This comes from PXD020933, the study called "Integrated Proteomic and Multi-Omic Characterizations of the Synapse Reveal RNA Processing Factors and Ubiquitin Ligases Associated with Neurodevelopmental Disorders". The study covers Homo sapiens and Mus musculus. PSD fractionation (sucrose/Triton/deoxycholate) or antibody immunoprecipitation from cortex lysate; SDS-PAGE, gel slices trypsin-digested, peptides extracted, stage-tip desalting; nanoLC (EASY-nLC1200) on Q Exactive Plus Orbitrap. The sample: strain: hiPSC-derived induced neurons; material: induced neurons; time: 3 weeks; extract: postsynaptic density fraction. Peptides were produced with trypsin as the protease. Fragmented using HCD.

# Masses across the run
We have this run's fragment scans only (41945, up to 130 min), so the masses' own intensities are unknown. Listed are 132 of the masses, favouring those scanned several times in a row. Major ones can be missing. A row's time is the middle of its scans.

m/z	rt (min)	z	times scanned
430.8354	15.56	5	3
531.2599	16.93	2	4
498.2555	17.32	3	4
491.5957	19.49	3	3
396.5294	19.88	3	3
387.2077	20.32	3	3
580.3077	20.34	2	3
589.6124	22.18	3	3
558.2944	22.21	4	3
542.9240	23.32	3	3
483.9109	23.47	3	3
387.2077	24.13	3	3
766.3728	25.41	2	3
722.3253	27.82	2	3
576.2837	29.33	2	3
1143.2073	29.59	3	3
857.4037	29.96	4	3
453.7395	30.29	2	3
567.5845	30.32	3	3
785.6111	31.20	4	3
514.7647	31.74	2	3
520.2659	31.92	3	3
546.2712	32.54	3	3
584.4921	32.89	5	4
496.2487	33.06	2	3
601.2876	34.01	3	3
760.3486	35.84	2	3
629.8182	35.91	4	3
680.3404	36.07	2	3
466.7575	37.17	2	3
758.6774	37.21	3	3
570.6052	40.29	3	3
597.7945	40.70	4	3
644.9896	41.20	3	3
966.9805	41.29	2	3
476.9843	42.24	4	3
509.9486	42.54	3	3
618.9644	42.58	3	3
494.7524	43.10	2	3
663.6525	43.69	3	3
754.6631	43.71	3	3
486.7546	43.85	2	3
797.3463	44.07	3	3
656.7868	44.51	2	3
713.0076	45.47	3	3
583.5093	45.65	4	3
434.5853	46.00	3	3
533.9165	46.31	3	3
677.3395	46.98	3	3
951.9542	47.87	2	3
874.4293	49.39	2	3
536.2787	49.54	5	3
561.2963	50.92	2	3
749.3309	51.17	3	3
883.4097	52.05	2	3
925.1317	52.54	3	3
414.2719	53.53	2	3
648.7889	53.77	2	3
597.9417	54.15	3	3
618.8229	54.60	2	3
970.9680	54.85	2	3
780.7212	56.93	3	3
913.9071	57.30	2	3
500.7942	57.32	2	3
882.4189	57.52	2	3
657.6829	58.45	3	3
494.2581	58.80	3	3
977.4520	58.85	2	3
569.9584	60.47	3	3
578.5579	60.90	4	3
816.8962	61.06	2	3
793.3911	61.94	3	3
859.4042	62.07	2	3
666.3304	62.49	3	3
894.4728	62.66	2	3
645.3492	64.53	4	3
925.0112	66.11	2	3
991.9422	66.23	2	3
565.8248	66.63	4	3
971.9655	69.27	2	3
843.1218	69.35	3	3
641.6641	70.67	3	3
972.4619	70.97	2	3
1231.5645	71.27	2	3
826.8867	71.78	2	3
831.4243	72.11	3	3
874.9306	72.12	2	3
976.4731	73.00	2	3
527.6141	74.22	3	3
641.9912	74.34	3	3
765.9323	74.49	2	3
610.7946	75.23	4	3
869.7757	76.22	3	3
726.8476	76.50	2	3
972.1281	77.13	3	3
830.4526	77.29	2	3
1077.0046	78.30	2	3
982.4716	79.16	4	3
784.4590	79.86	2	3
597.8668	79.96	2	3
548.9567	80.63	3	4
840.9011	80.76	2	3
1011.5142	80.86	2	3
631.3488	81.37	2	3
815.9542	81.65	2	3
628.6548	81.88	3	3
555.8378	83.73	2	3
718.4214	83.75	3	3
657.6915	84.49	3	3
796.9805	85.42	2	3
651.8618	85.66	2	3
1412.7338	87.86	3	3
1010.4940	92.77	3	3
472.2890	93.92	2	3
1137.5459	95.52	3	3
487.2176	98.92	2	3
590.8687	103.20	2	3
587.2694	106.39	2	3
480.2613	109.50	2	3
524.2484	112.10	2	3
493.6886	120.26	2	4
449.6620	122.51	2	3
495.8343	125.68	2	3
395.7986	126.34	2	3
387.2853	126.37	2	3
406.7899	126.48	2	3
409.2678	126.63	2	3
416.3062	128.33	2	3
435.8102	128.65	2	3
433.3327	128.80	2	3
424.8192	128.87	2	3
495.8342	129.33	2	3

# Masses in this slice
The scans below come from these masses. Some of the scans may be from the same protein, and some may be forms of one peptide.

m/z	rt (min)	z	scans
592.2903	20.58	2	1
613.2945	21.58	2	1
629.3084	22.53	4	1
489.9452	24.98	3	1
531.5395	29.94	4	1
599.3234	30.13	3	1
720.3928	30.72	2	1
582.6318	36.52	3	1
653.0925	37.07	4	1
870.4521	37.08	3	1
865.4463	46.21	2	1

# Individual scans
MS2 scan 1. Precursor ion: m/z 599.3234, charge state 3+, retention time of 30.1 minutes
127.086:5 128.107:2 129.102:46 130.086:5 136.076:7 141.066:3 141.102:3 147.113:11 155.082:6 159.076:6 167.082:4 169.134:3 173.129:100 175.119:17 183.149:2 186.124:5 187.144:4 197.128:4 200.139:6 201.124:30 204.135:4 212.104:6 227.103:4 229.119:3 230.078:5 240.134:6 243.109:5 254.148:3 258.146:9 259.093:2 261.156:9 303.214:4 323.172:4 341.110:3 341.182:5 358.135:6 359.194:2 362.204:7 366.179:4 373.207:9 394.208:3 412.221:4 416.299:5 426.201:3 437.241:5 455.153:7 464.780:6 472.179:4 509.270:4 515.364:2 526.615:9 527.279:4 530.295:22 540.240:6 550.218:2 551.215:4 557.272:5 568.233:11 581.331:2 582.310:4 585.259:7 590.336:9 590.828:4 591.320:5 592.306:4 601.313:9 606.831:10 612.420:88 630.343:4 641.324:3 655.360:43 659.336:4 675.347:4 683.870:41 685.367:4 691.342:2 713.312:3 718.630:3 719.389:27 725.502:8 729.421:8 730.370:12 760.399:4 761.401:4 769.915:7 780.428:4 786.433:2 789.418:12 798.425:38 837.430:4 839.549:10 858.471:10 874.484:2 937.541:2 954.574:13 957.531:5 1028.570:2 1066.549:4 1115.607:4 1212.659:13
What it could be:
1. SLGTAGPPSAVKAEPATGGK - 99%
Interpreted peaks: {"y1": 147.113, "y2": 204.135, "y3": 261.156, "y4": 362.204, "y6": 530.295, "y7": 659.336, "y8": 730.370, "y9": 858.471, "y10": 957.531, "y11": 1028.570, "y12": 1115.607, "y13": 1212.659, "y13++": 606.831, "y14++": 655.360, "y15++": 683.870, "y16++": 719.389, "y17++": 769.915, "y18++": 798.425, "b2": 201.124, "b3": 258.146, "b4": 359.194, "y1-H2O": 129.102, "y1-NH3": 130.086, "y2-H2O": 186.124, "y7-H2O": 641.324, "y17-NH3++": 761.401, "y18-H2O++": 789.418, "b3-H2O": 240.134, "b4-H2O": 341.182, "b5-H2O": 412.221, "a2": 173.129, "internal GP-CO": 127.086, "internal GT-H2O": 141.066, "internal GP": 155.082, "internal GT": 159.076, "internal KA": 200.139, "internal EP": 227.103, "internal AGPP": 323.172}
Further peaks fit a co-eluting peptide: GGQDNIPVLKR (2+, m/z 598.84): y1 175.119, b3 243.109, y2 303.214, b4 358.135, y3 416.299, b5 472.179, y4 515.364, b6 585.259, y5 612.420, y6 725.502, y7 839.549, y8 954.574

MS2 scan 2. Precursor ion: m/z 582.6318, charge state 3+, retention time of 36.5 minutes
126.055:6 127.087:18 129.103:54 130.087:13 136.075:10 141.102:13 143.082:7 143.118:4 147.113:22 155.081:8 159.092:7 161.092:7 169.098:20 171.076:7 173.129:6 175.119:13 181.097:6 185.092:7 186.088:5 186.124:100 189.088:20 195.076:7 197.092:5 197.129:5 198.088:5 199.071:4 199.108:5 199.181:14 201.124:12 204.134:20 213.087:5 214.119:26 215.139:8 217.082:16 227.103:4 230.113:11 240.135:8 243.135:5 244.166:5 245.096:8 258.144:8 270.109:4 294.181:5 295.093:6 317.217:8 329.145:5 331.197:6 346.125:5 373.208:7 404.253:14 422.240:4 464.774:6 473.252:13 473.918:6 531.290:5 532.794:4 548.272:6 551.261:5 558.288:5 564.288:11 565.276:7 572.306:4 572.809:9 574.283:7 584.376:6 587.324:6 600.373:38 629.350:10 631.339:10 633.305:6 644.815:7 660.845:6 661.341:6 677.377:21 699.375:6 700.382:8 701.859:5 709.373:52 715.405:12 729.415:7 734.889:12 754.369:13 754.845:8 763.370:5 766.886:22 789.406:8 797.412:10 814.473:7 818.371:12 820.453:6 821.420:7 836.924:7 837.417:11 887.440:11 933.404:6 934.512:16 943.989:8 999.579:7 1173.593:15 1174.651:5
What it could be:
1. NVDPM[Oxidation]SSGKVDPVSLGK - 99%
Interpreted peaks: {"y1": 147.113, "y2": 204.134, "y3": 317.217, "y4": 404.253, "y6": 600.373, "y7": 715.405, "y8": 814.473, "y10": 999.579, "y12++": 587.324, "y13++": 660.845, "y14++": 709.373, "y14+++": 473.252, "y15++": 766.886, "b2": 214.119, "b3": 329.145, "y1-H2O": 129.103, "y1-NH3": 130.087, "y14-CH4SO++": 677.377, "y15-CH4SO++": 734.889, "b2-NH3": 197.092, "b15-NH3++": 763.370, "a2": 186.124, "internal SLG-H2O": 240.135, "internal SLG": 258.144, "y13++ iso1": 661.341}

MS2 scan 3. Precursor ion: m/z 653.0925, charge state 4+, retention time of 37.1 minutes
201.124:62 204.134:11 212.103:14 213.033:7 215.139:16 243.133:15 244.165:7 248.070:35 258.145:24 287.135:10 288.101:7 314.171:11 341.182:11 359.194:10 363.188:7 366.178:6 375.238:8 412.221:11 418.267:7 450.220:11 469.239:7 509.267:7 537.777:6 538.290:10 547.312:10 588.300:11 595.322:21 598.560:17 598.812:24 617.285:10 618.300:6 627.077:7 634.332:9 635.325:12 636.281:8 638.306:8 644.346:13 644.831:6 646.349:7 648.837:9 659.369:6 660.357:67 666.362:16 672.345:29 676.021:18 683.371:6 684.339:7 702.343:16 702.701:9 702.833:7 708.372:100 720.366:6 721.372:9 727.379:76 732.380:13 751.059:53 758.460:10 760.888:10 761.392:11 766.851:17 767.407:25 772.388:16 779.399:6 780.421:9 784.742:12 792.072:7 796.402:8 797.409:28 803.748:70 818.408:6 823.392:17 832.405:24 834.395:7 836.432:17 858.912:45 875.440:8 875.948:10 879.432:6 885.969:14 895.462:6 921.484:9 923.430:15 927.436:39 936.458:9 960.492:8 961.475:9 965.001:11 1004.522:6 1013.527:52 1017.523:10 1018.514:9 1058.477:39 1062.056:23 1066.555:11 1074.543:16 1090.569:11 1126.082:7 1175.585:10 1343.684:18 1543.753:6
Relative to scan 1, this peptide measures about 813.39 Da heavier. Recurring here: that scan's b2, b3 and b4. Shifted by that mass: that scan's y2 to 1017.523 (y10 here), y3 to 1074.543 (y11 here), y4 to 1175.585 (y12 here), y6 to 1343.684 (y14 here), y8 to 1543.753 (y16 here).
What it could be:
1. SLGTAGPPSAVKAEPATGGKGDPLSSEK - 99%
Interpreted peaks: {"y3": 363.188, "y4": 450.220, "y6": 660.357, "y8": 832.405, "y10": 1017.523, "y10++": 509.267, "y11": 1074.543, "y11++": 537.777, "y12": 1175.585, "y12++": 588.300, "y14": 1343.684, "y14++": 672.345, "y16": 1543.753, "y16++": 772.388, "y17++": 836.432, "y18++": 885.969, "y19++": 921.484, "y20++": 965.001, "y21++": 1013.527, "y21+++": 676.021, "y22++": 1062.056, "y22+++": 708.372, "y23++": 1090.569, "y23+++": 727.379, "y24++": 1126.082, "y24+++": 751.059, "y25+++": 784.742, "y26+++": 803.748, "b2": 201.124, "b3": 258.145, "b4": 359.194, "y21-H2O++": 1004.522, "b4-H2O": 341.182, "b5-H2O": 412.221, "b6-H2O": 469.239, "p-NH3++++": 648.837, "internal GTAG": 287.135}

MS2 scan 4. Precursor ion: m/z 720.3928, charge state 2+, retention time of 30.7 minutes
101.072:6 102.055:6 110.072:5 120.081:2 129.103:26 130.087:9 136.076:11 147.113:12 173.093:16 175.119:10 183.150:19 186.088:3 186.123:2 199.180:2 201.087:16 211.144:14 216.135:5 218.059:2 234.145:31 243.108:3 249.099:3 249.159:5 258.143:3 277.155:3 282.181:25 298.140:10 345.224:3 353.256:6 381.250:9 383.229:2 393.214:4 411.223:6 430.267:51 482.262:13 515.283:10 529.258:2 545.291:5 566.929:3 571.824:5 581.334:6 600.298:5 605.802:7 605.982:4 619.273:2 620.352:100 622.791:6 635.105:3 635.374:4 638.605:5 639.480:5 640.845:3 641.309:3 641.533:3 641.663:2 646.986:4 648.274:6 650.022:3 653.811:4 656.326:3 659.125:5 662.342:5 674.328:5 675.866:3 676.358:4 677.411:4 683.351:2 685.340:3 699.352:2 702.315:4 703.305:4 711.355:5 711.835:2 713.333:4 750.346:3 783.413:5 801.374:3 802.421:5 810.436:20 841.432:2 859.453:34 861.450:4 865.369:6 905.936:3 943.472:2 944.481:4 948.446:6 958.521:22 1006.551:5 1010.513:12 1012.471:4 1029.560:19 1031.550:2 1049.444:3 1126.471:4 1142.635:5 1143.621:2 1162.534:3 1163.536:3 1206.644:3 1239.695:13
What it could be:
1. AEPLAVGKEDPVSK - 99%
Interpreted peaks: {"y1": 147.113, "y2": 234.145, "y4": 430.267, "y5": 545.291, "y6": 674.328, "y7": 802.421, "y8": 859.453, "y9": 958.521, "y10": 1029.560, "y10++": 515.283, "y11": 1142.635, "y11++": 571.824, "y12": 1239.695, "y12++": 620.352, "b2": 201.087, "b3": 298.140, "b4": 411.223, "b5": 482.262, "b6": 581.334, "b10": 1010.513, "b12": 1206.644, "y1-H2O": 129.103, "y1-NH3": 130.087, "y2-H2O": 216.135, "y6-H2O": 656.326, "y8-H2O": 841.432, "y13-H2O++": 675.866, "y13-NH3++": 676.358, "b4-H2O": 393.214, "a2": 173.093, "a4": 383.229, "internal PL-CO": 183.150, "internal GK": 186.123, "internal PL": 211.144, "internal KE": 258.143, "internal PLA": 282.181, "internal PLAV": 381.250, "E immonium": 102.055}

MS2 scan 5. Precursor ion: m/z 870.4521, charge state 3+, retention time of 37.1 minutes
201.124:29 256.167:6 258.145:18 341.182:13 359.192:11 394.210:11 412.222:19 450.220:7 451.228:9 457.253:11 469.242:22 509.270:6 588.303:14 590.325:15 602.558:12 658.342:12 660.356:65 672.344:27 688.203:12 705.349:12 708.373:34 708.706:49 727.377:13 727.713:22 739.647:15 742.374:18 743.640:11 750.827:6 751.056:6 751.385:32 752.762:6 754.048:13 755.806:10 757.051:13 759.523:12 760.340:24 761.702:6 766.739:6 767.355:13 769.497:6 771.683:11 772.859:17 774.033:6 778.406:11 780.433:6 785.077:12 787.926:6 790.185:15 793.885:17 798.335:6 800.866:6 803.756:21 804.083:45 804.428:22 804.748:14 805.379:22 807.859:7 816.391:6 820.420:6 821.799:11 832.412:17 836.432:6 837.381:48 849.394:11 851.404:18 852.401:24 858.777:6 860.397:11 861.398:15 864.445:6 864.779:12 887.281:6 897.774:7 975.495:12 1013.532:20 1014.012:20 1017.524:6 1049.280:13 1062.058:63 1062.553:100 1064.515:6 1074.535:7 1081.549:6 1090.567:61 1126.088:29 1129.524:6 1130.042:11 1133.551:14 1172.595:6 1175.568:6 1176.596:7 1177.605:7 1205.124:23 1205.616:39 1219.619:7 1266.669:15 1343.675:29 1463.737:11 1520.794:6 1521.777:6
Same neutral mass as scan 3, at another charge and at about the same time. Shared peaks include scan 3's y12++, y14, y14++, y17++, y21++, y22++, y23++ and y24++.
What it could be:
1. SLGTAGPPSAVKAEPATGGKGDPLSSEK - 99%
Interpreted peaks: {"y4": 450.220, "y6": 660.356, "y8": 832.412, "y10": 1017.524, "y10++": 509.270, "y11": 1074.535, "y12": 1175.568, "y12++": 588.303, "y14": 1343.675, "y14++": 672.344, "y17++": 836.432, "y21++": 1013.532, "y22++": 1062.058, "y23++": 1090.567, "y24++": 1126.088, "y25++": 1176.596, "y26++": 1205.124, "b2": 201.124, "b3": 258.145, "b4": 359.192, "b14": 1266.669, "b22++": 975.495, "y23-H2O++": 1081.549, "b4-H2O": 341.182, "b5-H2O": 412.222, "b6-H2O": 469.242, "b18-H2O++": 787.926, "p-H2O+++": 864.445, "p-NH3+++": 864.779, "y22++ iso1": 1062.553, "y26++ iso1": 1205.616}

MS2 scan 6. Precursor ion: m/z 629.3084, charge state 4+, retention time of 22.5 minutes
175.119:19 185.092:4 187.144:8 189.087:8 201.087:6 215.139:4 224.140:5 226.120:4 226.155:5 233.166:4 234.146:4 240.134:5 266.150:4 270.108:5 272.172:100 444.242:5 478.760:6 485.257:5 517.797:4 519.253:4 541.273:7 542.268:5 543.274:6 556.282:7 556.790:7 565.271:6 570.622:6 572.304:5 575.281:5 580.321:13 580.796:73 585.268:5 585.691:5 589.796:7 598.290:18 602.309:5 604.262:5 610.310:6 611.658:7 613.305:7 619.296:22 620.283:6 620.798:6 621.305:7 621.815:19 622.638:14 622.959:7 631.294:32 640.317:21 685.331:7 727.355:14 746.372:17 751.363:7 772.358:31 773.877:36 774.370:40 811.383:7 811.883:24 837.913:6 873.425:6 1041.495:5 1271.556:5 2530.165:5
What it could be:
1. TSSEKVNPESSGKTNPVSSGPGDPR - 90%
Interpreted peaks: {"y1": 175.119, "y2": 272.172, "y5": 541.273, "y6": 598.290, "y7": 685.331, "y8": 772.358, "b2": 189.087, "b7": 746.372, "b15++": 773.877, "b10-H2O": 1041.495, "internal PGD": 270.108}

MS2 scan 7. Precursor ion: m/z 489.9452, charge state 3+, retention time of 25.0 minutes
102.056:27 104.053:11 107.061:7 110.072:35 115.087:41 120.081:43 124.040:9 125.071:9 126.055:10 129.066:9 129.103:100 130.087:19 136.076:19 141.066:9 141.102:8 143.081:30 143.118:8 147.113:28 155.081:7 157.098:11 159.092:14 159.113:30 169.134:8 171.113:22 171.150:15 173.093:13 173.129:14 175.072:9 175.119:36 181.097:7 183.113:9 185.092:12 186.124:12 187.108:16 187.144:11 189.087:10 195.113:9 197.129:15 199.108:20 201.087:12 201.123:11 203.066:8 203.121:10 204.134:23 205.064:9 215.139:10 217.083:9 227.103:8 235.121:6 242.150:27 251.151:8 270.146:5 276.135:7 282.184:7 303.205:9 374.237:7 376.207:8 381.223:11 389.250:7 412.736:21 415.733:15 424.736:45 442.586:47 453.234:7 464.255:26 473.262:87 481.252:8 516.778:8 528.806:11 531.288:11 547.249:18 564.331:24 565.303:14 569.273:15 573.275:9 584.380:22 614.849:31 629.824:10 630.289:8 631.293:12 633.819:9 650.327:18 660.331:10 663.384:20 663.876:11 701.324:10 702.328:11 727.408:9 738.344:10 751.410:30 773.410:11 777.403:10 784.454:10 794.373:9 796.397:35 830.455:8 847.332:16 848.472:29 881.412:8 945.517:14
What it could be:
1. AAPTASGKAEPLAVGK - 99%
Interpreted peaks: {"y1": 147.113, "y2": 204.134, "y3": 303.205, "y4": 374.237, "y6": 584.380, "y8": 784.454, "y11++": 528.806, "y12++": 564.331, "y13++": 614.849, "y14++": 663.384, "y14+++": 442.586, "b2": 143.081, "y1-H2O": 129.103, "y1-NH3": 130.087, "y2-H2O": 186.124, "y2-NH3": 187.108, "b2-H2O": 125.071, "a2": 115.087, "E immonium": 102.056}

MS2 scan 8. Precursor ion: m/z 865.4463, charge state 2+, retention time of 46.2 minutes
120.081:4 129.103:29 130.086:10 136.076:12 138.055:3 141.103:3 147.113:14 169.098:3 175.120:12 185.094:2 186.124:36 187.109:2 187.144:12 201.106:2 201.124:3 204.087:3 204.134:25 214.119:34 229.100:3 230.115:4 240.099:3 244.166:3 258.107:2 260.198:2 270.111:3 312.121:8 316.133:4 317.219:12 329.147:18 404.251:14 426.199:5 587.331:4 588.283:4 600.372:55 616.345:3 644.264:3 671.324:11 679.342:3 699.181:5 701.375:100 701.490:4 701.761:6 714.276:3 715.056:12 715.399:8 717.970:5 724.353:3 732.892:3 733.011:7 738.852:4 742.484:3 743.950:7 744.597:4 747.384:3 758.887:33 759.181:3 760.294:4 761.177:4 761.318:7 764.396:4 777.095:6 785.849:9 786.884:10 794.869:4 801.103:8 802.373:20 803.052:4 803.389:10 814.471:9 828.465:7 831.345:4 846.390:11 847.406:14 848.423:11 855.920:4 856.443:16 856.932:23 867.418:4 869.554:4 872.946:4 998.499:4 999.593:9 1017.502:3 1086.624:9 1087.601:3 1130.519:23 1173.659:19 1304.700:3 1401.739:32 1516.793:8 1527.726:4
Relative to scan 2, this peptide measures about 16.00 Da lighter. Shared peaks include that scan's y2, y3, y4, y6, y7, y8, y10 and y12++. Moved by the same mass, divided by the ion's charge: scan 2's y14++ to 701.375, y15++ to 758.887.
What it could be:
1. NVDPMSSGKVDPVSLGK - 99%
Interpreted peaks: {"y1": 147.113, "y2": 204.134, "y3": 317.219, "y4": 404.251, "y6": 600.372, "y7": 715.399, "y8": 814.471, "y10": 999.593, "y11": 1086.624, "y12": 1173.659, "y12++": 587.331, "y13": 1304.700, "y14": 1401.739, "y14++": 701.375, "y15": 1516.793, "y15++": 758.887, "b2": 214.119, "b3": 329.147, "b4": 426.199, "b6": 644.264, "b11": 1130.519, "y1-H2O": 129.103, "y1-NH3": 130.086, "y2-NH3": 187.109, "b3-NH3": 312.121, "b7-NH3": 714.276, "a2": 186.124, "p-H2O++": 856.443, "p-NH3++": 856.932, "internal PM-CO": 201.106, "internal SL": 201.124, "internal PM": 229.100, "internal PMS": 316.133, "internal PMSSGK": 588.283}

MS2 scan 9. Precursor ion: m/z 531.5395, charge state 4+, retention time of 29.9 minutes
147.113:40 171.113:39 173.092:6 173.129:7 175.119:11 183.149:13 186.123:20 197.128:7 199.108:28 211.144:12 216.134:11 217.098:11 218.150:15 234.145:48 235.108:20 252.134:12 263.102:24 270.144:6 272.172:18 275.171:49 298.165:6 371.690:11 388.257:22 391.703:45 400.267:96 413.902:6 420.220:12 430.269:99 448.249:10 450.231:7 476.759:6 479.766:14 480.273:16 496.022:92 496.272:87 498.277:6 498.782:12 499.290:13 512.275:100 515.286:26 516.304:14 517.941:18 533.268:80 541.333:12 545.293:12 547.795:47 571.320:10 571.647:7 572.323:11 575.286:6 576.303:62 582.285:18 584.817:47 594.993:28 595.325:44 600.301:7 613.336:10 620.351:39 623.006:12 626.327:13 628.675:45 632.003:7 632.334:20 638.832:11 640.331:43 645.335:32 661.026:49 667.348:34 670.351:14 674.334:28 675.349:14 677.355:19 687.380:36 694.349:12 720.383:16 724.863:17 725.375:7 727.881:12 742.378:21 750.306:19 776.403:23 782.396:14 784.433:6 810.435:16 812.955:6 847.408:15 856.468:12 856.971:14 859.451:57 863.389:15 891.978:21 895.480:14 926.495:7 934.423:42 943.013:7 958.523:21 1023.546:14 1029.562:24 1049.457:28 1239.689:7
Relative to scan 7, this peptide measures about 655.32 Da heavier. The peaks in common include scan 7's y1. Moved by the same mass, divided by the ion's charge: that scan's y2 to 859.451 (y8 here), y3 to 958.523 (y9 here), y4 to 1029.562 (y10 here), y6 to 1239.689 (y12 here), y11++ to 856.468 (y17++ here).
What it could be:
1. AAPTASGKAEPLAVGKEDPVSK - 99%
Interpreted peaks: {"y1": 147.113, "y2": 234.145, "y4": 430.269, "y5": 545.293, "y6": 674.334, "y8": 859.451, "y9": 958.523, "y9++": 479.766, "y10": 1029.562, "y10++": 515.286, "y12": 1239.689, "y12++": 620.351, "y12+++": 413.902, "y14++": 720.383, "y15++": 784.433, "y16++": 812.955, "y17++": 856.468, "y17+++": 571.320, "y18++": 891.978, "y18+++": 594.993, "y19+++": 628.675, "y20+++": 661.026, "y20++++": 496.022, "b12++": 547.795, "y2-H2O": 216.134, "b8-NH3": 667.348, "internal APT-H2O": 252.134, "internal APT": 270.144, "y20++++ iso1": 496.272, "y18+++ iso1": 595.325, "y17++ iso1": 856.971}

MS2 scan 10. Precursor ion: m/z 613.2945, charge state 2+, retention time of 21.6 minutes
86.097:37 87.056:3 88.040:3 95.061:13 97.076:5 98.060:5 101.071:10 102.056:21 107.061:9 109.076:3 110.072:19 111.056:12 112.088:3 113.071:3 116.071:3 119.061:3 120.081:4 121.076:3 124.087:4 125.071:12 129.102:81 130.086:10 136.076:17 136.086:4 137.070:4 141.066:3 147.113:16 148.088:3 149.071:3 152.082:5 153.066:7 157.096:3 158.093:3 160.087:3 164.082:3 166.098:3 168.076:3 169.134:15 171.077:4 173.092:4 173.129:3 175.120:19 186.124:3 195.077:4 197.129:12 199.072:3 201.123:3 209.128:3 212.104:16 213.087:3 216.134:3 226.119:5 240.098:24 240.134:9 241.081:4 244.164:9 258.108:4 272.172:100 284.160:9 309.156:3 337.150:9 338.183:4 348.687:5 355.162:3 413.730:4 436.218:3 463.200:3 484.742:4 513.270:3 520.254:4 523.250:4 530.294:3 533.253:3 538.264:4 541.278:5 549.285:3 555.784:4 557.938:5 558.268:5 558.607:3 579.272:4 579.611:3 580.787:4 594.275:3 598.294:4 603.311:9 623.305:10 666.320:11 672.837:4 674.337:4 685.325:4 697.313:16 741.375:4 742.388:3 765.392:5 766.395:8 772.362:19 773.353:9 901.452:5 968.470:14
Compared with scan 6, this peptide measures about 1288.63 Da lighter. The peaks in common include scan 6's y1, y2, y5, y6 and y8.
What it could be:
1. [Acetyl]-TNPVSSGPGDPR - 85%
2. other - 15%
Interpreted peaks: {"y1": 175.120, "y2": 272.172, "y5": 541.278, "y6": 598.294, "y8": 772.362, "y9++": 436.218, "y10": 968.470, "y10++": 484.742, "b2": 258.108, "b3": 355.162, "b7": 685.325, "y1-NH3": 158.093, "y11-NH3++": 533.253, "b2-H2O": 240.098, "b2-NH3": 241.081, "b3-H2O": 337.150, "b5-H2O": 523.250, "a1": 116.071, "internal GPG": 212.104, "internal PVS": 284.160, "N immonium": 87.056, "D immonium": 88.040, "R-NH3 immonium": 112.088}

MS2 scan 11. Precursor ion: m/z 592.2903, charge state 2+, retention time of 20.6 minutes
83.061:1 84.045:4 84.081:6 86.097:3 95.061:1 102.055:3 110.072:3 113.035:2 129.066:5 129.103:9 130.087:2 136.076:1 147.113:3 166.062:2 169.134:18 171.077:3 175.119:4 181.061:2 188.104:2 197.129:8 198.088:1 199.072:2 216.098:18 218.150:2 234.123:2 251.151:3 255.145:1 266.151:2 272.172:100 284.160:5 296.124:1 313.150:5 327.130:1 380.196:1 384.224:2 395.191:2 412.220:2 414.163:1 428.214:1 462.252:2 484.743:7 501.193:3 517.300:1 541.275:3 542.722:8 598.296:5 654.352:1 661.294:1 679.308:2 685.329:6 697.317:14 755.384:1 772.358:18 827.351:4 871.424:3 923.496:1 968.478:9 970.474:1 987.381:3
Against scan 10, the neutral mass is about 42.01 Da lighter. Shared peaks include scan 10's y1, y2, y5, y6, y8, y10 and y10++. Moved by the same mass: that scan's b2 to 216.098, b3 to 313.150.
What it could be:
1. TNPVSSGPGDPR - 99%
Interpreted peaks: {"y1": 175.119, "y2": 272.172, "y5": 541.275, "y6": 598.296, "y7": 685.329, "y8": 772.358, "y9": 871.424, "y10": 968.478, "y10++": 484.743, "b2": 216.098, "b3": 313.150, "b4": 412.220, "y2-NH3": 255.145, "b2-H2O": 198.088, "b2-NH3": 199.072, "b3-NH3": 296.124, "b4-NH3": 395.191, "a2": 188.104, "a4": 384.224, "internal PV-CO": 169.134, "internal PV": 197.129, "internal PVS-H2O": 266.151, "internal PVS": 284.160, "internal GPGD": 327.130, "internal PVSSG": 428.214}

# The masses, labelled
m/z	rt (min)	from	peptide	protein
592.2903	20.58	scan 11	TNPVSSGPGDPR	GPRIN1
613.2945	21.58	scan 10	[Acetyl]-TNPVSSGPGDPR	GPRIN1
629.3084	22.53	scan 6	TSSEKVNPESSGKTNPVSSGPGDPR	GPRIN1
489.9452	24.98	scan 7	AAPTASGKAEPLAVGK	GPRIN1
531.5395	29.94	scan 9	AAPTASGKAEPLAVGKEDPVSK	GPRIN1
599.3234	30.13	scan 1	SLGTAGPPSAVKAEPATGGK	GPRIN1
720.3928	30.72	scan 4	AEPLAVGKEDPVSK	GPRIN1
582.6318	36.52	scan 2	NVDPM[Oxidation]SSGKVDPVSLGK	GPRIN1
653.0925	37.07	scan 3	SLGTAGPPSAVKAEPATGGKGDPLSSEK	GPRIN1
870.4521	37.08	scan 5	SLGTAGPPSAVKAEPATGGKGDPLSSEK	GPRIN1
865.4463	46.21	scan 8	NVDPMSSGKVDPVSLGK	GPRIN1

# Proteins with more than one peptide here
- Scans 1, 2, 3, 4, 5, 6, 7, 8, 9, 10 and 11: 8 peptides of G protein-regulated inducer of neurite outgrowth 1 (GPRIN1, Q7Z2K8). These scans cover residues 407-423, 474-526 and 535-556 of its 1008 residues.